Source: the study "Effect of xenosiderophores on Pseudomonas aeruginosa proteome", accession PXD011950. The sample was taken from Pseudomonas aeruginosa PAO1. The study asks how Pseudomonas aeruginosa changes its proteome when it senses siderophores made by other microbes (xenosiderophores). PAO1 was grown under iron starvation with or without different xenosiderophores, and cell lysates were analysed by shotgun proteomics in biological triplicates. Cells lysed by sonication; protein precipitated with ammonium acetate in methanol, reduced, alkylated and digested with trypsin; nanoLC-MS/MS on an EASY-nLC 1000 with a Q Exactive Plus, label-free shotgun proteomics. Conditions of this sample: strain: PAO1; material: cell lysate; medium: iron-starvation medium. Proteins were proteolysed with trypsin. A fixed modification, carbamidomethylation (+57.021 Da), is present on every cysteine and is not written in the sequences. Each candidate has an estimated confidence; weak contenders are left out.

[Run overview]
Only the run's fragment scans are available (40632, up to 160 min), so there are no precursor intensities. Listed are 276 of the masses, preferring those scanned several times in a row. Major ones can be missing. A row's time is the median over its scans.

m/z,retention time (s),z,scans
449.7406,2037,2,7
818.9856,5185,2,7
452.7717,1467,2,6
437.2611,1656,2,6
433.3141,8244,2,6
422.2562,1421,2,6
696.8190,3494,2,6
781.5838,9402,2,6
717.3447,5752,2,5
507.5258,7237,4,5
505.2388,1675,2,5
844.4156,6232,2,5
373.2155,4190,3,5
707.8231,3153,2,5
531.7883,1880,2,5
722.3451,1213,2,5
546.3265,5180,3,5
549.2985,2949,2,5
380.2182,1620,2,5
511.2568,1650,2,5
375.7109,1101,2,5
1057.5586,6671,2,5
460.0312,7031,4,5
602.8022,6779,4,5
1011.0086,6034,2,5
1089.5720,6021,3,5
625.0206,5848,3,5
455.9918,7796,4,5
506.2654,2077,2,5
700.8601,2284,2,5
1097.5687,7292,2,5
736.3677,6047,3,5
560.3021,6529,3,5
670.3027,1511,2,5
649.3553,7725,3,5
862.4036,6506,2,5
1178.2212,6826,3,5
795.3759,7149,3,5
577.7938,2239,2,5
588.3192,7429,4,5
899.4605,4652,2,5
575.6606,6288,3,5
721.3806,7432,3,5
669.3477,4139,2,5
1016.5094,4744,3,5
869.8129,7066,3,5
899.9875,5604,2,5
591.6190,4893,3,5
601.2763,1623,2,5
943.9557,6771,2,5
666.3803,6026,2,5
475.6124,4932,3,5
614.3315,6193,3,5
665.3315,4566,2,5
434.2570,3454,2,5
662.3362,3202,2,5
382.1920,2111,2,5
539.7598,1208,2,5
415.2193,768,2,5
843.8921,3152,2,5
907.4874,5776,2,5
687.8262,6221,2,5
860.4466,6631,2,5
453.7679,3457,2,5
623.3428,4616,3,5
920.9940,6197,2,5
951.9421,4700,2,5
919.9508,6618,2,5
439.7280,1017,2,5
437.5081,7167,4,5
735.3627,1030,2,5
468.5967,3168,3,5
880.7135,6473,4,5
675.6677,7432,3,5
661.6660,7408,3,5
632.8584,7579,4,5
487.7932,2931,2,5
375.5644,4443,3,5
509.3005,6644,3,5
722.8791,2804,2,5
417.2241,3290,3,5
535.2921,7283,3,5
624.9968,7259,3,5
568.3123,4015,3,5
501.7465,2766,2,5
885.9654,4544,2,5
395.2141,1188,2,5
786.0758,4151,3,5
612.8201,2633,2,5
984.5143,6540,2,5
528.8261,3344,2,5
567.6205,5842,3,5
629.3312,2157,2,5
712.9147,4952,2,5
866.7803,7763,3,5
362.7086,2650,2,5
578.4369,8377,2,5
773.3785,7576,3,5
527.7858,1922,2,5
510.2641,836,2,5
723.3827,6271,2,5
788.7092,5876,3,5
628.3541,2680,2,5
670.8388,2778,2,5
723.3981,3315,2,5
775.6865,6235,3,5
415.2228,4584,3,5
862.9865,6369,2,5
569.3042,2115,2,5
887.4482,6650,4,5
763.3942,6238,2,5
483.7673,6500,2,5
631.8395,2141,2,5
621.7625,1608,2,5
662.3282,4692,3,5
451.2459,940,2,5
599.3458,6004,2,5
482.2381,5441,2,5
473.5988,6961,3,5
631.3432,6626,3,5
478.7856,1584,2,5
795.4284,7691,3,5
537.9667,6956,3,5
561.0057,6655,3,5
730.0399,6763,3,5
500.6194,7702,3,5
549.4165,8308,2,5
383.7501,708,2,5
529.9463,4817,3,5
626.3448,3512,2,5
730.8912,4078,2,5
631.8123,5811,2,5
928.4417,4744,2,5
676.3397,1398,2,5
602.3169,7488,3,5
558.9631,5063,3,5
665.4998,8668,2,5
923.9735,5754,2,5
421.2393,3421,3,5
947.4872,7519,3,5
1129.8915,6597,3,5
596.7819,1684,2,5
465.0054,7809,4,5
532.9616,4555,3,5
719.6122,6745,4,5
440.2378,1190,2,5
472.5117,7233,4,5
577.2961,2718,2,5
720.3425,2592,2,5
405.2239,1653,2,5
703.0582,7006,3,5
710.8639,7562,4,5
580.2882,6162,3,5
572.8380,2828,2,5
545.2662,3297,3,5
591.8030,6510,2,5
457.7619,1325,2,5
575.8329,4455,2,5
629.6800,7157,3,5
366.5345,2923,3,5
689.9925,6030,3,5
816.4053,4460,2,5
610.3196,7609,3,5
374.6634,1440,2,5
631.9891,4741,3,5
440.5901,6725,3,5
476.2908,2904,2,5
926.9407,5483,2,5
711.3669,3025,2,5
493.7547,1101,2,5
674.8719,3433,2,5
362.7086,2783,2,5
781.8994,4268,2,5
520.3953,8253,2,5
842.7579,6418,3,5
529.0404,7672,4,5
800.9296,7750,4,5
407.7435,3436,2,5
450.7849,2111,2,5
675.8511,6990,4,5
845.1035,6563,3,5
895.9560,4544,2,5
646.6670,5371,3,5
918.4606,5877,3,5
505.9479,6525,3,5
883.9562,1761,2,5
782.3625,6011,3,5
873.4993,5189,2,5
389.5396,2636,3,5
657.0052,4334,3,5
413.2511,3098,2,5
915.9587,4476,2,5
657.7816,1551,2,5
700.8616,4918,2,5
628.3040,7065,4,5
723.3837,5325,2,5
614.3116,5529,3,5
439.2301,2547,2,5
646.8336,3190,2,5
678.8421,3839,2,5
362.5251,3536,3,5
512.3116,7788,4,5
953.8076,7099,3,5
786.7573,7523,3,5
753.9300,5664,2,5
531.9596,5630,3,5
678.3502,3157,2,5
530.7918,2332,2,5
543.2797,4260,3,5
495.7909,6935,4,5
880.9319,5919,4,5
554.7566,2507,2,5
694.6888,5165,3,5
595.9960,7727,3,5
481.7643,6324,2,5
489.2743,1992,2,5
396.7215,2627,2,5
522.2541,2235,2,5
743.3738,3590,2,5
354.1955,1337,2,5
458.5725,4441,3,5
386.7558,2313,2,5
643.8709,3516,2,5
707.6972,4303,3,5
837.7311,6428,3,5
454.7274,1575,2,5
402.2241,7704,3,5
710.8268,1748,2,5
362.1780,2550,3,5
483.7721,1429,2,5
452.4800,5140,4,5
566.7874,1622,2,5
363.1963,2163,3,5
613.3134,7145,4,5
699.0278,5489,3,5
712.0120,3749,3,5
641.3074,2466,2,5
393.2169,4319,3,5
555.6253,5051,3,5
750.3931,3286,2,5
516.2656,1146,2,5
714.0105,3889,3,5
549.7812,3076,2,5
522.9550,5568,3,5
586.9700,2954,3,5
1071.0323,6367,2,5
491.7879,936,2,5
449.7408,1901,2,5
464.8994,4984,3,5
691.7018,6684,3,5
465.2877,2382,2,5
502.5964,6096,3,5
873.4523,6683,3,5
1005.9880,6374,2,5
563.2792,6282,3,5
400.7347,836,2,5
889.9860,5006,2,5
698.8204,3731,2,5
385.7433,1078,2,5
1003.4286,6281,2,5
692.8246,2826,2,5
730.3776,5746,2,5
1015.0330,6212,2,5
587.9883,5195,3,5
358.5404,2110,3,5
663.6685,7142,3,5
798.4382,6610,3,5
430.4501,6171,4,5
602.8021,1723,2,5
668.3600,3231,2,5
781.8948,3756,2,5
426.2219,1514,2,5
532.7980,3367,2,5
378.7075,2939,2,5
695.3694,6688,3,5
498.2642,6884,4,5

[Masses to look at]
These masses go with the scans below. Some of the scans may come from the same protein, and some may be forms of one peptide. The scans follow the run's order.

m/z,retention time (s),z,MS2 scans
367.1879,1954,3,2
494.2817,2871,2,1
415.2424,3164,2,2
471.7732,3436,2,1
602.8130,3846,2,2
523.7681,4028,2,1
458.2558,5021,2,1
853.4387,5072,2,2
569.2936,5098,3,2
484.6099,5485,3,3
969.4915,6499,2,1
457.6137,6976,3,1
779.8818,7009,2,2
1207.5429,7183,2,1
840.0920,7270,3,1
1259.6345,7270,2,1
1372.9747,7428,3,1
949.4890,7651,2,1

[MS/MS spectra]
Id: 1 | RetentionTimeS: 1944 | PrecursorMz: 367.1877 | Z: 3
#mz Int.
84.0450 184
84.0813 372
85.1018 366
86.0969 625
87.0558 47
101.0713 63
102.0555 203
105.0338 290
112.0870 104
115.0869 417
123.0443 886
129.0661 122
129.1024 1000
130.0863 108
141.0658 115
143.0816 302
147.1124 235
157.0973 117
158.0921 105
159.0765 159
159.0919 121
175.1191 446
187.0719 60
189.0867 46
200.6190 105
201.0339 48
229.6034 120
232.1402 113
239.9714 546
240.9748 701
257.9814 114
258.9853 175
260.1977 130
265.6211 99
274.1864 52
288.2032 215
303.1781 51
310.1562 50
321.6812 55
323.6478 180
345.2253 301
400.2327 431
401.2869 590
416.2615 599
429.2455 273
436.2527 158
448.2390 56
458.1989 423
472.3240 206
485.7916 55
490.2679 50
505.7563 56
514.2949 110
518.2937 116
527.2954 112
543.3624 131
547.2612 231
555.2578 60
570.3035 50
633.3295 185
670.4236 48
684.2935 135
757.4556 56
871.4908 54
Top candidate: ADRDPEAAVR
ID confidence: very strong
Not ruled out: none found
Peak labels:
* 175.1191 = y1
* 274.1864 = y2
* 345.2253 = y3
* 416.2615 = y4
* 321.6812 = y6^2+
* 187.0719 = b2
* 458.1989 = b4
* 229.6034 = b4^2+
* 555.2578 = b5
* 684.2935 = b6
* 158.0921 = y1-17
* 527.2954 = y5-18
* 448.2390 = y8-18^2+
* 505.7563 = y9-18^2+
* 159.0765 = a2
* 84.0450 = imm(E-18)
* 102.0555 = imm(E)
* 112.0870 = imm(R-17)

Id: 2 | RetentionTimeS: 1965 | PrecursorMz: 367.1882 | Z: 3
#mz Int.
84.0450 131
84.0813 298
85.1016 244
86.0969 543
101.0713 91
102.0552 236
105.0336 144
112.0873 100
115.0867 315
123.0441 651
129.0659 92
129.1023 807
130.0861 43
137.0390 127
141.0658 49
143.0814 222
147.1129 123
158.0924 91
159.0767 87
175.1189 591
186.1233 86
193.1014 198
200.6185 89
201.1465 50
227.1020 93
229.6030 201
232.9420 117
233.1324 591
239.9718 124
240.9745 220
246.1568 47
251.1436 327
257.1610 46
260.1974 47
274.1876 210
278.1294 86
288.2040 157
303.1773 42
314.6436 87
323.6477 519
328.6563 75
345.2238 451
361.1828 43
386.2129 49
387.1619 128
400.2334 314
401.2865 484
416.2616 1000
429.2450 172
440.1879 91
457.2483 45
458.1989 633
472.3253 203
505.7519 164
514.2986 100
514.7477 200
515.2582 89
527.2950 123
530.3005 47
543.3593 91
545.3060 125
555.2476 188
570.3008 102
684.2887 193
The same precursor as scan 1 and at about the same time. Recurring here: scan 1's b4, b4^2+, b5, b6, y1, y2, y3 and y4.
Top candidate: ADRDPEAAVR
ID confidence: very strong
Not ruled out: none found
Peak labels:
* 175.1189 = y1
* 274.1876 = y2
* 345.2238 = y3
* 416.2616 = y4
* 545.3060 = y5
* 457.2483 = y8^2+
* 458.1989 = b4
* 229.6030 = b4^2+
* 555.2476 = b5
* 278.1294 = b5^2+
* 684.2887 = b6
* 158.0924 = y1-17
* 257.1610 = y2-17
* 527.2950 = y5-18
* 505.7519 = y9-18^2+
* 440.1879 = b4-18
* 159.0767 = a2
* 361.1828 = precursor-18^3+
* 387.1619 = internal DRD
* 84.0450 = imm(E-18)
* 102.0552 = imm(E)
* 112.0873 = imm(R-17)

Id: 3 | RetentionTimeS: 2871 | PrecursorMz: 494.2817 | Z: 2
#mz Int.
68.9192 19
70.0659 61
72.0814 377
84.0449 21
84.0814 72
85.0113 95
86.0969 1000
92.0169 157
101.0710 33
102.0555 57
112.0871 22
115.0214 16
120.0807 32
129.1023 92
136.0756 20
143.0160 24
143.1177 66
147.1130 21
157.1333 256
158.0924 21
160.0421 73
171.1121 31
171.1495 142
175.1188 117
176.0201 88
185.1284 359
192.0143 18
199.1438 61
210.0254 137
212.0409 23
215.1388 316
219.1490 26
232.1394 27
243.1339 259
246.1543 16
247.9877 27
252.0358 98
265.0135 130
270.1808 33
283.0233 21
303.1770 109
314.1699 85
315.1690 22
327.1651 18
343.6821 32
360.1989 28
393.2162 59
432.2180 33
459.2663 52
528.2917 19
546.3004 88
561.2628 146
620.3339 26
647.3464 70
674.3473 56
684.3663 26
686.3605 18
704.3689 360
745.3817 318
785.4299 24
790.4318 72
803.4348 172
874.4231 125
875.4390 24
Top candidate: LAVGTSVQGR
ID confidence: very strong
Not ruled out: none found
Peak labels:
* 175.1188 = y1
* 232.1394 = y2
* 360.1989 = y3
* 459.2663 = y4
* 546.3004 = y5
* 647.3464 = y6
* 704.3689 = y7
* 803.4348 = y8
* 185.1284 = b2
* 158.0924 = y1-17
* 528.2917 = y5-18
* 315.1690 = y6-18^2+
* 686.3605 = y7-18
* 343.6821 = y7-18^2+
* 785.4299 = y8-18
* 393.2162 = y8-18^2+
* 157.1333 = a2
* 143.1177 = internal AV-28
* 171.1121 = internal AV
* 72.0814 = imm(V)
* 84.0449 = imm(Q-17)
* 86.0969 = imm(L/I)
* 101.0710 = imm(Q)
* 112.0871 = imm(R-17)
Another precursor seems to contribute: IEALEEQR/2 at m/z 494.26, with b2 243.1339, y2 303.1770, b3 314.1699, y3 432.2180, y4 561.2628, y5 674.3473, y6 745.3817, y7 874.4231

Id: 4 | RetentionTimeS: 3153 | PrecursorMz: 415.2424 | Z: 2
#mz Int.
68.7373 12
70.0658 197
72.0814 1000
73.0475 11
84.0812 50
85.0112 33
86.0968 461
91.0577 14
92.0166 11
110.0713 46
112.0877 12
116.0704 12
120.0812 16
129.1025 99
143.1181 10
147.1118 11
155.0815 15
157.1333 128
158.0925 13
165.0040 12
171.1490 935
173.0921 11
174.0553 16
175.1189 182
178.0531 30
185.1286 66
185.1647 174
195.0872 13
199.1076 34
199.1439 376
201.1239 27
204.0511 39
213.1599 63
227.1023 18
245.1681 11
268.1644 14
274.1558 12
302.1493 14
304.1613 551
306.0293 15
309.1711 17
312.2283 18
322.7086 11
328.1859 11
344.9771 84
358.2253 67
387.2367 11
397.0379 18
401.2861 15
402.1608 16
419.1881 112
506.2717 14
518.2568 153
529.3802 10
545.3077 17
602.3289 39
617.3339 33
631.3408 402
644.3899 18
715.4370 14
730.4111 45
Top candidate: VVLVDER
ID confidence: very strong
Not ruled out: none found
Peak labels:
* 175.1189 = y1
* 304.1613 = y2
* 419.1881 = y3
* 518.2568 = y4
* 631.3408 = y5
* 730.4111 = y6
* 199.1439 = b2
* 312.2283 = b3
* 158.0925 = y1-17
* 402.1608 = y3-17
* 171.1490 = a2
* 185.1647 = internal VL-28
* 213.1599 = internal VL
* 328.1859 = internal LVD
* 72.0814 = imm(V)
* 86.0968 = imm(L/I)
* 112.0877 = imm(R-17)

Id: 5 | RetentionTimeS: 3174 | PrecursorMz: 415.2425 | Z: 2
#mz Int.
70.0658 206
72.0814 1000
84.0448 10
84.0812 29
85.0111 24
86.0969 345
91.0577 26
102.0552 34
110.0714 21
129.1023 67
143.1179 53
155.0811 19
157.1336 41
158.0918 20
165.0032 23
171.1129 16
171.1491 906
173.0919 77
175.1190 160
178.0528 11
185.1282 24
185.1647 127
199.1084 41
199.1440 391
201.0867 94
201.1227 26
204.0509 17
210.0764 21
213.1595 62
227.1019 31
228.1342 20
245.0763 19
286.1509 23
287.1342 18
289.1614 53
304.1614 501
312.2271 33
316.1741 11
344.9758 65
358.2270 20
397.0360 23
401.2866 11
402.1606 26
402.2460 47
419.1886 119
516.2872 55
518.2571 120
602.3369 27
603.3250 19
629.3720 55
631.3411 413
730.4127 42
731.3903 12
Same precursor as scan 4 and at about the same time. Shared peaks include that scan's b2, b3, y1, y2, y3, y4, y5 and y6.
Top candidate: VVLVDER
ID confidence: very strong
Not ruled out: none found
Peak labels:
* 175.1190 = y1
* 304.1614 = y2
* 419.1886 = y3
* 518.2571 = y4
* 631.3411 = y5
* 316.1741 = y5^2+
* 730.4127 = y6
* 199.1440 = b2
* 312.2271 = b3
* 158.0918 = y1-17
* 286.1509 = y2-18
* 287.1342 = y2-17
* 402.1606 = y3-17
* 171.1491 = a2
* 185.1647 = internal VL-28
* 213.1595 = internal VL
* 245.0763 = internal DE
* 72.0814 = imm(V)
* 84.0448 = imm(E-18)
* 86.0969 = imm(L/I)
* 102.0552 = imm(E)

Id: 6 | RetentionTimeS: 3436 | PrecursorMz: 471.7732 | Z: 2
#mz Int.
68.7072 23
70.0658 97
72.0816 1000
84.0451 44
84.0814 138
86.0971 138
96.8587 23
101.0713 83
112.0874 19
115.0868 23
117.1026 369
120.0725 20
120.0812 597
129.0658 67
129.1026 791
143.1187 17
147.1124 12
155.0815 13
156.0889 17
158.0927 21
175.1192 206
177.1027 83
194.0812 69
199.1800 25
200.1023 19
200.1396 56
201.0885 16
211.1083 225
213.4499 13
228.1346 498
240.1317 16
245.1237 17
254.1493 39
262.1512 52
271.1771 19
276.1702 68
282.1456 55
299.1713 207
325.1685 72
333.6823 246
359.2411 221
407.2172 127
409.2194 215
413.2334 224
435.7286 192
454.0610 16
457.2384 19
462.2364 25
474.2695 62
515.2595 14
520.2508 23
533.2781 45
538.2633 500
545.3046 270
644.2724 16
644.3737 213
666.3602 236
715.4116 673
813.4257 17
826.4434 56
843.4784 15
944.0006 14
Top candidate: VQAVADALR
ID confidence: very strong
Not ruled out: none found
Peak labels:
* 175.1192 = y1
* 359.2411 = y3
* 474.2695 = y4
* 545.3046 = y5
* 644.3737 = y6
* 715.4116 = y7
* 228.1346 = b2
* 299.1713 = b3
* 158.0927 = y1-17
* 457.2384 = y4-17
* 826.4434 = y8-17
* 413.2334 = y8-18^2+
* 211.1083 = b2-17
* 282.1456 = b3-17
* 200.1396 = a2
* 271.1771 = a3
* 200.1023 = internal QA
* 72.0816 = imm(V)
* 84.0451 = imm(Q-17)
* 86.0971 = imm(L/I)
* 101.0713 = imm(Q)
* 112.0874 = imm(R-17)
Another precursor seems to contribute: AGFKEFSR/2 at m/z 471.25, with b2 129.0658, y2 262.1512, y3 409.2194, y4 538.2633, y5 666.3602, y6 813.4257

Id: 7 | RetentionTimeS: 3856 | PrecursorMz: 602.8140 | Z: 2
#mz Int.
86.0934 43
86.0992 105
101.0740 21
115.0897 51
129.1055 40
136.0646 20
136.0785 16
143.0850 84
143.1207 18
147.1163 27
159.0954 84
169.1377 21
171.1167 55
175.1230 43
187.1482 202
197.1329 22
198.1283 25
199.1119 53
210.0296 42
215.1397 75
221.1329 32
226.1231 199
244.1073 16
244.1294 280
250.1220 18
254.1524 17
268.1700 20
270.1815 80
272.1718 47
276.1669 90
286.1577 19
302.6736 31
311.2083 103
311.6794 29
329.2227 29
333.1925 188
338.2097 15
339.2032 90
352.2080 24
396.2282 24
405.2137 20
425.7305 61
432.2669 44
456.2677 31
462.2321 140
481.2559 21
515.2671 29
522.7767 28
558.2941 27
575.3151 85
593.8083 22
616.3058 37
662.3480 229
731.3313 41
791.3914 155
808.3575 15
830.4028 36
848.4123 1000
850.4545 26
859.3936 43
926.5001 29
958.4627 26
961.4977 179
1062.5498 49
Top candidate: AATLGESLGETR
ID confidence: very strong
Not ruled out: none found
Peak labels:
* 276.1669 = y2
* 405.2137 = y3
* 462.2321 = y4
* 575.3151 = y5
* 662.3480 = y6
* 791.3914 = y7
* 848.4123 = y8
* 961.4977 = y9
* 481.2559 = y9^2+
* 1062.5498 = y10
* 244.1294 = b3
* 558.2941 = y5-17
* 830.4028 = y8-18
* 522.7767 = y10-18^2+
* 339.2032 = b4-18
* 396.2282 = b5-18
* 593.8083 = precursor-18^2+
* 215.1397 = internal TL
Another precursor seems to contribute: RINHTVEVQDTPENR/3 at m/z 603.31, with y5 616.3058, y6 731.3313, b7 850.4545, y7 859.3936, y8 958.4627

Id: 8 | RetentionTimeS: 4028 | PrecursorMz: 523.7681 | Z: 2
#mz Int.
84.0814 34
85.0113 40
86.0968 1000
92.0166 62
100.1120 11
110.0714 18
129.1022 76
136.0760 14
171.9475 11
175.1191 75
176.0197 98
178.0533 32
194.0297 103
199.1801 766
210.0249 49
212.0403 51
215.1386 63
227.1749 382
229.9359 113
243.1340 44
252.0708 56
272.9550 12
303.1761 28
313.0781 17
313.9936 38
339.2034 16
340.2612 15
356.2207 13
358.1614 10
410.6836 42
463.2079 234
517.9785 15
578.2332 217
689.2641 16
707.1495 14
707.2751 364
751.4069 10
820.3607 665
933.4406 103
Top candidate: LLLEDCGAR
ID confidence: very strong
Not ruled out: none found
Peak labels:
* 175.1191 = y1
* 303.1761 = y3
* 463.2079 = y4
* 578.2332 = y5
* 707.2751 = y6
* 820.3607 = y7
* 410.6836 = y7^2+
* 933.4406 = y8
* 227.1749 = b2
* 340.2612 = b3
* 689.2641 = y6-18
* 199.1801 = a2
* 215.1386 = internal LE-28
* 243.1340 = internal LE
* 358.1614 = internal LED
* 86.0968 = imm(L/I)

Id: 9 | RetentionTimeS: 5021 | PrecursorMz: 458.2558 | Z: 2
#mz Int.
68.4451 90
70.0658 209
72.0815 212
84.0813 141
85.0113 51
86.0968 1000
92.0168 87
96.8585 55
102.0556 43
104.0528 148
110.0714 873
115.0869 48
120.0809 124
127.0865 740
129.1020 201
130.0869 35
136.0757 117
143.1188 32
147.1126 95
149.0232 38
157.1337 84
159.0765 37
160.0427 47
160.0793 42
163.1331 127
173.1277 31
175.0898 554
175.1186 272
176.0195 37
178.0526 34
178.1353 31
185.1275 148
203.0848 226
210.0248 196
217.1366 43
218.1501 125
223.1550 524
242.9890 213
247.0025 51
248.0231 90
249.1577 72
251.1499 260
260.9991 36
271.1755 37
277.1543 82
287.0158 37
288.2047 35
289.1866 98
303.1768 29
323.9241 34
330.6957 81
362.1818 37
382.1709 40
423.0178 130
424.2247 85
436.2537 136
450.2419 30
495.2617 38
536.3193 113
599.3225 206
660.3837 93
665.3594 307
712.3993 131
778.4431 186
Top candidate: HIETFLR
ID confidence: very strong
Not ruled out: none found
Peak labels:
* 175.1186 = y1
* 288.2047 = y2
* 536.3193 = y4
* 665.3594 = y5
* 778.4431 = y6
* 251.1499 = b2
* 271.1755 = y2-17
* 362.1818 = b3-18
* 223.1550 = a2
* 86.0968 = imm(L/I)
* 102.0556 = imm(E)
* 110.0714 = imm(H)
* 120.0809 = imm(F)

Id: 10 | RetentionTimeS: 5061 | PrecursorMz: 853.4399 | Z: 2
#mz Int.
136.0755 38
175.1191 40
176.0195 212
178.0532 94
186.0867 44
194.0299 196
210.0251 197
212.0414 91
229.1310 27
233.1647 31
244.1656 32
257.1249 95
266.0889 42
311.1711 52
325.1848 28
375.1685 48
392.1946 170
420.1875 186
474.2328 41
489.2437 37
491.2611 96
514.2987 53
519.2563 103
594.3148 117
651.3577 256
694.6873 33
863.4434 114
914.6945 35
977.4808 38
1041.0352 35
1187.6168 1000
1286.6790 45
Top candidate: AGGAYVPINPDHPLER
ID confidence: very strong
Not ruled out: none found
Peak labels:
* 175.1191 = y1
* 514.2987 = y4
* 651.3577 = y5
* 863.4434 = y7
* 977.4808 = y8
* 489.2437 = y8^2+
* 1187.6168 = y10
* 594.3148 = y10^2+
* 1286.6790 = y11
* 186.0867 = b3
* 257.1249 = b4
* 420.1875 = b5
* 519.2563 = b6
* 229.1310 = a4
* 392.1946 = a5
* 491.2611 = a6
* 325.1848 = internal PIN
* 136.0755 = imm(Y)

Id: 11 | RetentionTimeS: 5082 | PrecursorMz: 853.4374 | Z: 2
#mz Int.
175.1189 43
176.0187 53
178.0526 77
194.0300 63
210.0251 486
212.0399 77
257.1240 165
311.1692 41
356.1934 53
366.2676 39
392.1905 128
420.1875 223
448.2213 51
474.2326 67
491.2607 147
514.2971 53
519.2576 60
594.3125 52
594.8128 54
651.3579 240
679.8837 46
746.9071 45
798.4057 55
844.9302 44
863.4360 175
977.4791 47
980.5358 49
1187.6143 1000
Same precursor as scan 10 and at about the same time. Recurring here: scan 10's b6, y1, y4, y5, y7, y8, y10 and y10^2+.
Top candidate: AGGAYVPINPDHPLER
ID confidence: very strong
Not ruled out: none found
Peak labels:
* 175.1189 = y1
* 514.2971 = y4
* 651.3579 = y5
* 863.4360 = y7
* 977.4791 = y8
* 1187.6143 = y10
* 594.3125 = y10^2+
* 257.1240 = b4
* 420.1875 = b5
* 519.2576 = b6
* 392.1905 = a5
* 491.2607 = a6
* 844.9302 = precursor-17^2+
* 594.8128 = y10^2+ isotope

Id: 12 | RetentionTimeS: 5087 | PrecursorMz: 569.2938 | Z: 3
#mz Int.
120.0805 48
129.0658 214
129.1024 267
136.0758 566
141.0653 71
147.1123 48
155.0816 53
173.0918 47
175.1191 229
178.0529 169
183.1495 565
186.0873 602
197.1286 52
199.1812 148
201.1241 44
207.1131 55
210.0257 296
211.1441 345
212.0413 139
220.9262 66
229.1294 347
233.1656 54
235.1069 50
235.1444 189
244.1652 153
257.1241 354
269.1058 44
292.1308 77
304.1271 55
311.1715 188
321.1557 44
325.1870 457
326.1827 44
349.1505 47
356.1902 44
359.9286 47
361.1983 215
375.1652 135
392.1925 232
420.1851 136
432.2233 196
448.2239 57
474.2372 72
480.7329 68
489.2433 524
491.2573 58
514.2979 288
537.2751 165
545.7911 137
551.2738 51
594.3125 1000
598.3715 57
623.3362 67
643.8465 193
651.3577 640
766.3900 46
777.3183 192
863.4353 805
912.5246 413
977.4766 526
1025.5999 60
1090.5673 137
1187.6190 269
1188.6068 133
Same neutral mass as scan 11, in a different charge state and at about the same time. Recurring here: that scan's b5, y1, y4, y5, y7, y8, y10 and y10^2+.
Top candidate: AGGAYVPINPDHPLER
ID confidence: very strong
Not ruled out: none found
Peak labels:
* 175.1191 = y1
* 514.2979 = y4
* 651.3577 = y5
* 326.1827 = y5^2+
* 766.3900 = y6
* 863.4353 = y7
* 432.2233 = y7^2+
* 977.4766 = y8
* 489.2433 = y8^2+
* 1090.5673 = y9
* 545.7911 = y9^2+
* 1187.6190 = y10
* 594.3125 = y10^2+
* 643.8465 = y11^2+
* 129.0658 = b2
* 186.0873 = b3
* 257.1241 = b4
* 420.1851 = b5
* 480.7329 = y8-17^2+
* 537.2751 = y9-17^2+
* 229.1294 = a4
* 392.1925 = a5
* 183.1495 = internal PI-28
* 197.1286 = internal VP
* 207.1131 = internal AY-28
* 211.1441 = internal PI
* 235.1069 = internal AY
* 292.1308 = internal GAY
* 325.1870 = internal PIN
* 349.1505 = internal GGAY
* 136.0758 = imm(Y)

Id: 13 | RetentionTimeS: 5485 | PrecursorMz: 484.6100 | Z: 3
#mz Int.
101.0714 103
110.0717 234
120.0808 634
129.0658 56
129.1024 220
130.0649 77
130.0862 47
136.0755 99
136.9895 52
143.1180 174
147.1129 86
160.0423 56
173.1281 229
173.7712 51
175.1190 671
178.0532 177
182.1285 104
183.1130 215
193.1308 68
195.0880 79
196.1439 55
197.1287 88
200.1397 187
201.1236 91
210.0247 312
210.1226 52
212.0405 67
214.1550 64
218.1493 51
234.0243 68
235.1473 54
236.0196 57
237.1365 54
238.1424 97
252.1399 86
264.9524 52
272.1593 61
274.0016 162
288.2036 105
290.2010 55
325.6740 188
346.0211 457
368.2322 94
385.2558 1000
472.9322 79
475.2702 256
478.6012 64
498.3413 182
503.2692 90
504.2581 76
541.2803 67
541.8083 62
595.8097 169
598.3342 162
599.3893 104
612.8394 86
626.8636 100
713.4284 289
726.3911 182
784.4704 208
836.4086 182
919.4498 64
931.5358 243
Top candidate: QVVGHFANTLPLR
ID confidence: very strong
Not ruled out: none found
Peak labels:
* 175.1190 = y1
* 288.2036 = y2
* 385.2558 = y3
* 193.1308 = y3^2+
* 498.3413 = y4
* 599.3893 = y5
* 713.4284 = y6
* 784.4704 = y7
* 931.5358 = y8
* 612.8394 = y11^2+
* 368.2322 = y3-17
* 210.1226 = b2-18
* 503.2692 = b5-18
* 504.2581 = b5-17
* 252.1399 = b5-18^2+
* 325.6740 = b6-18^2+
* 836.4086 = b8-17
* 101.0714 = a1
* 200.1397 = a2
* 478.6012 = precursor-18^3+
* 195.0880 = internal GH
* 110.0717 = imm(H)
* 120.0808 = imm(F)

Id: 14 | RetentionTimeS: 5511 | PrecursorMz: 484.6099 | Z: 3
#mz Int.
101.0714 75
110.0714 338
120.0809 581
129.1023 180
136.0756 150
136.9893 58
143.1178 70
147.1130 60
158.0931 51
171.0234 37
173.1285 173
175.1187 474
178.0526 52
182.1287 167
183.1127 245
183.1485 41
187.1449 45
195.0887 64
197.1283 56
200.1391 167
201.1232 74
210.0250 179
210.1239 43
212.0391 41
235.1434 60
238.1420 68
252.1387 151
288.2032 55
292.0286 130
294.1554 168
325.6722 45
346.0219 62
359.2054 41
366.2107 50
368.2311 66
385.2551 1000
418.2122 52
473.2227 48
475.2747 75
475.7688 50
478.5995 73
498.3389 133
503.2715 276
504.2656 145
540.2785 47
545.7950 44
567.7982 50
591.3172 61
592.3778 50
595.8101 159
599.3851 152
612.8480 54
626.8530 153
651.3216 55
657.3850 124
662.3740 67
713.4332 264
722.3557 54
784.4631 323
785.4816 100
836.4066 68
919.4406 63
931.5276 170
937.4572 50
Same precursor as scan 13 and at about the same time. The peaks in common include scan 13's y2, y3, y4, y5, y6, y7, y8 and y11^2+.
Top candidate: QVVGHFANTLPLR
ID confidence: very strong
Not ruled out: none found
Peak labels:
* 175.1187 = y1
* 288.2032 = y2
* 385.2551 = y3
* 498.3389 = y4
* 599.3851 = y5
* 713.4332 = y6
* 784.4631 = y7
* 931.5276 = y8
* 612.8480 = y11^2+
* 662.3740 = y12^2+
* 158.0931 = y1-17
* 368.2311 = y3-17
* 210.1239 = b2-18
* 366.2107 = b4-18
* 503.2715 = b5-18
* 504.2656 = b5-17
* 252.1387 = b5-18^2+
* 651.3216 = b6-17
* 325.6722 = b6-18^2+
* 722.3557 = b7-17
* 836.4066 = b8-17
* 418.2122 = b8-18^2+
* 937.4572 = b9-17
* 101.0714 = a1
* 200.1391 = a2
* 478.5995 = precursor-18^3+
* 195.0887 = internal GH
* 294.1554 = internal VGH
* 110.0714 = imm(H)
* 120.0809 = imm(F)

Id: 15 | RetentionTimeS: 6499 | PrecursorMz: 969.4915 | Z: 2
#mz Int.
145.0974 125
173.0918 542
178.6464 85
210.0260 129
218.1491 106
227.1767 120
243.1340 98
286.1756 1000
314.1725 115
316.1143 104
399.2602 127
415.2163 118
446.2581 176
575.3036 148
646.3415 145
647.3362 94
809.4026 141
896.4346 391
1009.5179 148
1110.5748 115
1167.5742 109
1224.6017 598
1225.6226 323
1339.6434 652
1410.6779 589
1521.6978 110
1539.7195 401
Top candidate: TALLEADGGTLSYAELDAK
ID confidence: very strong
Not ruled out: none found
Peak labels:
* 218.1491 = y2
* 446.2581 = y4
* 575.3036 = y5
* 646.3415 = y6
* 809.4026 = y7
* 896.4346 = y8
* 1009.5179 = y9
* 1110.5748 = y10
* 1167.5742 = y11
* 1224.6017 = y12
* 1339.6434 = y13
* 1410.6779 = y14
* 1539.7195 = y15
* 173.0918 = b2
* 286.1756 = b3
* 399.2602 = b4
* 1521.6978 = y15-18
* 145.0974 = a2
* 227.1767 = internal LL
* 243.1340 = internal LE
* 314.1725 = internal LEA
* 316.1143 = internal EAD

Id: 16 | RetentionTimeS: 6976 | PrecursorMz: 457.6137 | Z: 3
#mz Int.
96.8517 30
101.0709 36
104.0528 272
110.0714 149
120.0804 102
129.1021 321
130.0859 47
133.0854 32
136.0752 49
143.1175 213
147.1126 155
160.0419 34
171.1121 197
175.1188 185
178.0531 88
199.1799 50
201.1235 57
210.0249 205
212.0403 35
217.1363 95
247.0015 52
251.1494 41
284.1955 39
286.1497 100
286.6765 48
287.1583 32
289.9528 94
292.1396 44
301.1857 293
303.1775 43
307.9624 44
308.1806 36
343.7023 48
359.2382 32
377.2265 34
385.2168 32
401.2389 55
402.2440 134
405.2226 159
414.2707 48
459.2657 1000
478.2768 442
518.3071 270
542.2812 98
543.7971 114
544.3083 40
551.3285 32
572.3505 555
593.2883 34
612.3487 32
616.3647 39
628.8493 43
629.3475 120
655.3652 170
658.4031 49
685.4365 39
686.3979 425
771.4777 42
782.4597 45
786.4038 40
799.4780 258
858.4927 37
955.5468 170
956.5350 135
Top candidate: GPHLLPAILGVQR
ID confidence: very strong
Not ruled out: none found
Peak labels:
* 175.1188 = y1
* 303.1775 = y2
* 402.2440 = y3
* 459.2657 = y4
* 572.3505 = y5
* 286.6765 = y5^2+
* 685.4365 = y6
* 292.1396 = b3
* 405.2226 = b4
* 518.3071 = b5
* 308.1806 = b6^2+
* 686.3979 = b7
* 343.7023 = b7^2+
* 799.4780 = b8
* 286.1497 = y2-17
* 385.2168 = y3-17
* 377.2265 = a4
* 658.4031 = a7
* 251.1494 = internal HL
* 101.0709 = imm(Q)
* 110.0714 = imm(H)
Another precursor seems to contribute: IGIMPGHIHLPGK/3 at m/z 457.27, with y1 147.1126, b2 171.1121, b3 284.1955, y3 301.1857, y4 414.2707, y5 551.3285, y8 858.4927, y9 955.5468

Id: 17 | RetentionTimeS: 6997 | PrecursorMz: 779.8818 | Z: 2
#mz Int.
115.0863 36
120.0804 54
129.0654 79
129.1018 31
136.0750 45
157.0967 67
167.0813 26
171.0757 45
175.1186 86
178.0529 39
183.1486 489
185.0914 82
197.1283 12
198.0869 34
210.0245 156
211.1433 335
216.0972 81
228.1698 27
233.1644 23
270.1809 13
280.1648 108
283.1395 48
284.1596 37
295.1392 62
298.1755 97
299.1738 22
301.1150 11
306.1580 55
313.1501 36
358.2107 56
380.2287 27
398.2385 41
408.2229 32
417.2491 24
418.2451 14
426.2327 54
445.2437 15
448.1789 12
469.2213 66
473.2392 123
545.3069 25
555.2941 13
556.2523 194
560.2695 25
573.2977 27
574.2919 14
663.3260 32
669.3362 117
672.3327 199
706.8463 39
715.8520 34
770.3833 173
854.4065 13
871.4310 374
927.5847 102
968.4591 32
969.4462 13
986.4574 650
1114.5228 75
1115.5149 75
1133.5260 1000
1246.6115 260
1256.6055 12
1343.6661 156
Top candidate: GASPLFDTTLSYMR
ID confidence: very strong
Not ruled out: none found
Peak labels:
* 175.1186 = y1
* 306.1580 = y2
* 469.2213 = y3
* 556.2523 = y4
* 669.3362 = y5
* 770.3833 = y6
* 871.4310 = y7
* 986.4574 = y8
* 1133.5260 = y9
* 1246.6115 = y10
* 1343.6661 = y11
* 672.3327 = y11^2+
* 715.8520 = y12^2+
* 129.0654 = b2
* 216.0972 = b3
* 313.1501 = b4
* 426.2327 = b5
* 573.2977 = b6
* 854.4065 = y7-17
* 1115.5149 = y9-18
* 663.3260 = y11-18^2+
* 706.8463 = y12-18^2+
* 198.0869 = b3-18
* 295.1392 = b4-18
* 408.2229 = b5-18
* 555.2941 = b6-18
* 398.2385 = a5
* 545.3069 = a6
* 157.0967 = internal SP-28
* 167.0813 = internal SP-18
* 183.1486 = internal PL-28
* 185.0914 = internal SP
* 211.1433 = internal PL
* 280.1648 = internal SPL-18
* 298.1755 = internal SPL
* 358.2107 = internal PLF
* 445.2437 = internal SPLF
* 473.2392 = internal PLFD
* 120.0804 = imm(F)
* 136.0750 = imm(Y)

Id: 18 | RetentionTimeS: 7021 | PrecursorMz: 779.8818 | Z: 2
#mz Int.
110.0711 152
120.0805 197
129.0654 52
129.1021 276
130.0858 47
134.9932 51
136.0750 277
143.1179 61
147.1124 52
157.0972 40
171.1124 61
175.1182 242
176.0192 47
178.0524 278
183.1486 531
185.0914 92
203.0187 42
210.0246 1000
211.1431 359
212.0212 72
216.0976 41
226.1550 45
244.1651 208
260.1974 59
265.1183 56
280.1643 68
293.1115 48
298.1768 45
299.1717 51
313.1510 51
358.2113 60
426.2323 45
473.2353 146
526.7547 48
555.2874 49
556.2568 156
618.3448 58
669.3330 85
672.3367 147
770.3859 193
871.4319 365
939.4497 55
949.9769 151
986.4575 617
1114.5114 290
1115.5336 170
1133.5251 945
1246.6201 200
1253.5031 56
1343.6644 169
The same precursor as scan 17 and at about the same time. The peaks in common include scan 17's y5, y6, y7, y8, y9, y10, y11 and y11^2+.
Top candidate: GASPLFDTTLSYMR
ID confidence: very strong
Not ruled out: none found
Peak labels:
* 175.1182 = y1
* 556.2568 = y4
* 669.3330 = y5
* 770.3859 = y6
* 871.4319 = y7
* 986.4575 = y8
* 1133.5251 = y9
* 1246.6201 = y10
* 1343.6644 = y11
* 672.3367 = y11^2+
* 129.0654 = b2
* 216.0976 = b3
* 313.1510 = b4
* 426.2323 = b5
* 555.2874 = b6-18
* 157.0972 = internal SP-28
* 183.1486 = internal PL-28
* 185.0914 = internal SP
* 211.1431 = internal PL
* 280.1643 = internal SPL-18
* 298.1768 = internal SPL
* 358.2113 = internal PLF
* 473.2353 = internal PLFD
* 120.0805 = imm(F)
* 136.0750 = imm(Y)

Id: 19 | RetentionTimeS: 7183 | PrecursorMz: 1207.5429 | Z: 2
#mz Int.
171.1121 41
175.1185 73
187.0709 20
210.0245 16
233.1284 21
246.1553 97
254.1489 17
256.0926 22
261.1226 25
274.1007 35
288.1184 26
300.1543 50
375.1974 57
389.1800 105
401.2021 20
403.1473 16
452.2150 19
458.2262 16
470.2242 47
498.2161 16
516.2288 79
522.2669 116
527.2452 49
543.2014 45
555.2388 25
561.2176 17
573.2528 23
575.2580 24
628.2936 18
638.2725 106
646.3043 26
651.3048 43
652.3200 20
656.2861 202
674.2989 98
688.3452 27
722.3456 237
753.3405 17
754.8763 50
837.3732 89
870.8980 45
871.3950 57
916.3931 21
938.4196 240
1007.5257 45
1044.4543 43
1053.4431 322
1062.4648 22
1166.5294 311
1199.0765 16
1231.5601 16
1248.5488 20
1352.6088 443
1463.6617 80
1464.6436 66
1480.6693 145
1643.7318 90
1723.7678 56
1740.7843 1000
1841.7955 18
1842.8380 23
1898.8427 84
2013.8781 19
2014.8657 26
Top candidate: LGETDGTPYQWLDTDAEFEAR
ID confidence: very strong
Not ruled out: none found
Peak labels:
* 175.1185 = y1
* 246.1553 = y2
* 375.1974 = y3
* 522.2669 = y4
* 651.3048 = y5
* 722.3456 = y6
* 837.3732 = y7
* 938.4196 = y8
* 1053.4431 = y9
* 1166.5294 = y10
* 1352.6088 = y11
* 1480.6693 = y12
* 1643.7318 = y13
* 1740.7843 = y14
* 870.8980 = y14^2+
* 1898.8427 = y16
* 2013.8781 = y17
* 171.1121 = b2
* 300.1543 = b3
* 401.2021 = b4
* 516.2288 = b5
* 573.2528 = b6
* 674.2989 = b7
* 1062.4648 = b10
* 1248.5488 = b11
* 575.2580 = y10-17^2+
* 1723.7678 = y14-17
* 498.2161 = b5-18
* 555.2388 = b6-18
* 656.2861 = b7-18
* 753.3405 = b8-18
* 1044.4543 = b10-18
* 646.3043 = a7
* 187.0709 = internal GE
* 233.1284 = internal PY-28
* 256.0926 = internal TDG-18
* 261.1226 = internal PY
* 274.1007 = internal TDG
* 288.1184 = internal GET
* 389.1800 = internal PYQ
* 403.1473 = internal GETD
* 688.3452 = internal PYQWL
* 871.3950 = y14^2+ isotope
* 2014.8657 = y17 isotope

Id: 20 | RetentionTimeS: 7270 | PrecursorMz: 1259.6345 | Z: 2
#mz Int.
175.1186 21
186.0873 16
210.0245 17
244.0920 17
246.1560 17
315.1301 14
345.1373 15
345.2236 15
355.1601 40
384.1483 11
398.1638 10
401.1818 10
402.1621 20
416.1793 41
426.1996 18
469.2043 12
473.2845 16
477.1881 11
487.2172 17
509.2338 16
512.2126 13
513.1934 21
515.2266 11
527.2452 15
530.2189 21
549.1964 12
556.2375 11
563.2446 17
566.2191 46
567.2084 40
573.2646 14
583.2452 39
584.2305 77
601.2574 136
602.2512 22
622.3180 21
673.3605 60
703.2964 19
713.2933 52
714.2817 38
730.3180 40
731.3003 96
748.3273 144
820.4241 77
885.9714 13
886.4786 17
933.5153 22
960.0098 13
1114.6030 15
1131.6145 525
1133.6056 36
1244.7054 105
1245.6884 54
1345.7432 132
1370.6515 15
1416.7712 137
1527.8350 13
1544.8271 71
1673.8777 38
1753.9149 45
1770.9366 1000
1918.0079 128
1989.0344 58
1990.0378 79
Top candidate: NATDQAFPEQATLPTLFAEQVAR
ID confidence: very strong
Not ruled out: none found
Peak labels:
* 175.1186 = y1
* 246.1560 = y2
* 345.2236 = y3
* 473.2845 = y4
* 673.3605 = y6
* 820.4241 = y7
* 933.5153 = y8
* 1131.6145 = y10
* 1244.7054 = y11
* 1345.7432 = y12
* 1416.7712 = y13
* 1544.8271 = y14
* 1673.8777 = y15
* 1770.9366 = y16
* 885.9714 = y16^2+
* 1918.0079 = y17
* 1989.0344 = y18
* 186.0873 = b2
* 402.1621 = b4
* 530.2189 = b5
* 601.2574 = b6
* 748.3273 = b7
* 1753.9149 = y16-17
* 384.1483 = b4-18
* 512.2126 = b5-18
* 513.1934 = b5-17
* 583.2452 = b6-18
* 584.2305 = b6-17
* 730.3180 = b7-18
* 731.3003 = b7-17
* 573.2646 = a6
* 244.0920 = internal DQ
* 315.1301 = internal DQA
* 345.1373 = internal TDQ
* 355.1601 = internal PEQ
* 416.1793 = internal ATDQ
* 426.1996 = internal PEQA
* 527.2452 = internal PEQAT
* 886.4786 = y16^2+ isotope
* 1990.0378 = y18 isotope

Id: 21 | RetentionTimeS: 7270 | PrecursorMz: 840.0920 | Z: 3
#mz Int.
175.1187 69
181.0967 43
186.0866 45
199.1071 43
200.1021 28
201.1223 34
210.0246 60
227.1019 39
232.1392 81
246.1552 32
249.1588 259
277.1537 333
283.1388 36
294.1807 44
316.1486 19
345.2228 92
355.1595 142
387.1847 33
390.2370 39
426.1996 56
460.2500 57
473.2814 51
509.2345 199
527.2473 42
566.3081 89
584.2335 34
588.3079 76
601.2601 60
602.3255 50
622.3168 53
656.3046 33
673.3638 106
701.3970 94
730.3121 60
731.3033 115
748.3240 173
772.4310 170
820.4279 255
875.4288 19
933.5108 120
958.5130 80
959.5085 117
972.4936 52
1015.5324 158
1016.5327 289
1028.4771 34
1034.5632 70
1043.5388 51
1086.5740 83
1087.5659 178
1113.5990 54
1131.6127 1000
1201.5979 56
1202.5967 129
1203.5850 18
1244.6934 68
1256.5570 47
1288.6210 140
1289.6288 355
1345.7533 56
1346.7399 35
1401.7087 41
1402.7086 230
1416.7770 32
The same neutral mass as scan 20, in a different charge state and at about the same time. The peaks in common include that scan's y4, y6, y7, y8, y10, y11, y12 and y13.
Top candidate: NATDQAFPEQATLPTLFAEQVAR
ID confidence: very strong
Not ruled out: none found
Peak labels:
* 175.1187 = y1
* 246.1552 = y2
* 345.2228 = y3
* 473.2814 = y4
* 602.3255 = y5
* 673.3638 = y6
* 820.4279 = y7
* 933.5108 = y8
* 1034.5632 = y9
* 1131.6127 = y10
* 566.3081 = y10^2+
* 1244.6934 = y11
* 1345.7533 = y12
* 1416.7770 = y13
* 959.5085 = y17^2+
* 1202.5967 = y22^2+
* 186.0866 = b2
* 601.2601 = b6
* 748.3240 = b7
* 1113.5990 = y10-18
* 584.2335 = b6-17
* 730.3121 = b7-18
* 731.3033 = b7-17
* 1256.5570 = b12-18
* 181.0967 = internal PT-18
* 199.1071 = internal PT
* 200.1021 = internal QA
* 227.1019 = internal PE
* 355.1595 = internal PEQ
* 426.1996 = internal PEQA
* 527.2473 = internal PEQAT

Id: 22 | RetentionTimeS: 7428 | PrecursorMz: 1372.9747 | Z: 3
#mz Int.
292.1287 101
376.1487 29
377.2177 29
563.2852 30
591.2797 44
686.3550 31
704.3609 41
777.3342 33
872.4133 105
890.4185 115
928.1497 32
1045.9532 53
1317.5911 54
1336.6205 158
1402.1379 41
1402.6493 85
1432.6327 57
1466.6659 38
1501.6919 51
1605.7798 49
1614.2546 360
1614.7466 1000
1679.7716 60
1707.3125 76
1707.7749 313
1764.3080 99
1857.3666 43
Top candidate: AGYLGELGEPQAQMPTASLLAQLETDDYSGSEQYRGDR
ID confidence: weak
Not ruled out: none found
Peak labels:
* 1317.5911 = y11
* 1432.6327 = y12
* 1336.6205 = y24^2+
* 1402.1379 = y25^2+
* 1501.6919 = y27^2+
* 1614.2546 = y29^2+
* 1707.3125 = y31^2+
* 292.1287 = b3
* 591.2797 = b6
* 704.3609 = b7
* 890.4185 = b9
* 686.3550 = b7-18
* 872.4133 = b9-18
* 563.2852 = a6
* 1402.6493 = y25^2+ isotope
* 1614.7466 = y29^2+ isotope

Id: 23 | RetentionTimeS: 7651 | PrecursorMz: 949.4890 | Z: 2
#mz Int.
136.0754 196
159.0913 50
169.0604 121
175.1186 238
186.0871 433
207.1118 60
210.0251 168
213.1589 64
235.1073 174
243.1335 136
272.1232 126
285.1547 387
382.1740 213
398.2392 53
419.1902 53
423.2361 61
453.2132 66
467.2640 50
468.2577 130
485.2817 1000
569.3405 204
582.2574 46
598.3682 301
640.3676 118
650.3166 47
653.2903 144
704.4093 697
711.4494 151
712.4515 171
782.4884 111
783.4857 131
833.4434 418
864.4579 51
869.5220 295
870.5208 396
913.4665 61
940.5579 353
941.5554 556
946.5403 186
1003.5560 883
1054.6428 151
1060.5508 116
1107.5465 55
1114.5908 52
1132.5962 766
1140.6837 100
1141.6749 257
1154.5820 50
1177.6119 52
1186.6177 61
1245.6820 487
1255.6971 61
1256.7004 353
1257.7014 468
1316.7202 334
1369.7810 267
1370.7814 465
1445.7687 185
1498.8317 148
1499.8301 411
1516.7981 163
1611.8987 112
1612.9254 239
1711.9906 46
Top candidate: AYFAEALEGLEPALFTR
ID confidence: very strong
Not ruled out: none found
Peak labels:
* 175.1186 = y1
* 423.2361 = y3
* 704.4093 = y6
* 833.4434 = y7
* 946.5403 = y8
* 1003.5560 = y9
* 1132.5962 = y10
* 1245.6820 = y11
* 1316.7202 = y12
* 1445.7687 = y13
* 1516.7981 = y14
* 235.1073 = b2
* 382.1740 = b3
* 453.2132 = b4
* 582.2574 = b5
* 653.2903 = b6
* 1114.5908 = y10-18
* 207.1118 = a2
* 272.1232 = internal AEA
* 419.1902 = internal FAEA
* 136.0754 = imm(Y)
Another precursor seems to contribute: GQVLELDSLASALLPNVR/2 at m/z 948.03, with b2 186.0871, b3 285.1547, b4 398.2392, y4 485.2817, y5 598.3682, b6 640.3676, y6 711.4494, y7 782.4884, y8 869.5220, y9 940.5579, y12 1255.6971

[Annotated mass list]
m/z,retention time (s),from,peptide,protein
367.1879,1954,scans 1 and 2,ADRDPEAAVR,Probable non-ribosomal peptide synthetase (Q9HYR8)
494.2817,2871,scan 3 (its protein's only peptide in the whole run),LAVGTSVQGR,Peptidase M14 domain-containing protein (Q9I012) (rests on one peptide)
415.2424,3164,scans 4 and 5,VVLVDER,Probable non-ribosomal peptide synthetase (Q9HYR8)
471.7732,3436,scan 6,VQAVADALR,Probable non-ribosomal peptide synthetase (Q9HYR8)
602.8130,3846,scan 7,AATLGESLGETR,Probable non-ribosomal peptide synthetase (Q9HYR8)
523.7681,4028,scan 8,LLLEDCGAR,Probable non-ribosomal peptide synthetase (Q9HYR8)
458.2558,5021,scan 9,HIETFLR,Probable non-ribosomal peptide synthetase (Q9HYR8)
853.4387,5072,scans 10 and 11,AGGAYVPINPDHPLER,Probable non-ribosomal peptide synthetase (Q9HYR8)
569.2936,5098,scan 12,AGGAYVPINPDHPLER,Probable non-ribosomal peptide synthetase (Q9HYR8)
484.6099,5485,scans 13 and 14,QVVGHFANTLPLR,Probable non-ribosomal peptide synthetase (Q9HYR8)
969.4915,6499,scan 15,TALLEADGGTLSYAELDAK,Probable non-ribosomal peptide synthetase (Q9HYR8)
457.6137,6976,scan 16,GPHLLPAILGVQR,Probable non-ribosomal peptide synthetase (Q9HYR8)
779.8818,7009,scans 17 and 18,GASPLFDTTLSYMR,Probable non-ribosomal peptide synthetase (Q9HYR8)
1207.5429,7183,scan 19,LGETDGTPYQWLDTDAEFEAR,Probable non-ribosomal peptide synthetase (Q9HYR8)
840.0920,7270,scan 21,NATDQAFPEQATLPTLFAEQVAR,Probable non-ribosomal peptide synthetase (Q9HYR8)
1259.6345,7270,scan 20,NATDQAFPEQATLPTLFAEQVAR,Probable non-ribosomal peptide synthetase (Q9HYR8)
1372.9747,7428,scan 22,AGYLGELGEPQAQMPTASLLAQLETDDYSGSEQYRGDR (uncertain),"Probable non-ribosomal peptide synthetase (Q9HYR8), if the peptide is right"
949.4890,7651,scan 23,AYFAEALEGLEPALFTR,Probable non-ribosomal peptide synthetase (Q9HYR8)

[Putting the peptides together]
- Scans 1, 2, 4, 5, 6, 7, 8, 9, 10, 11, 12, 13, 14, 15, 16, 17, 18, 19, 20, 21 and 23: 14 peptides of Probable non-ribosomal peptide synthetase (PA3327, Q9HYR8). These scans cover residues 64-84, 90-99, 192-208, 276-288, 325-338, 400-406, 435-457, 462-489, 506-534 and 537-564 of its 2352 residues. Scan 22 may belong here too.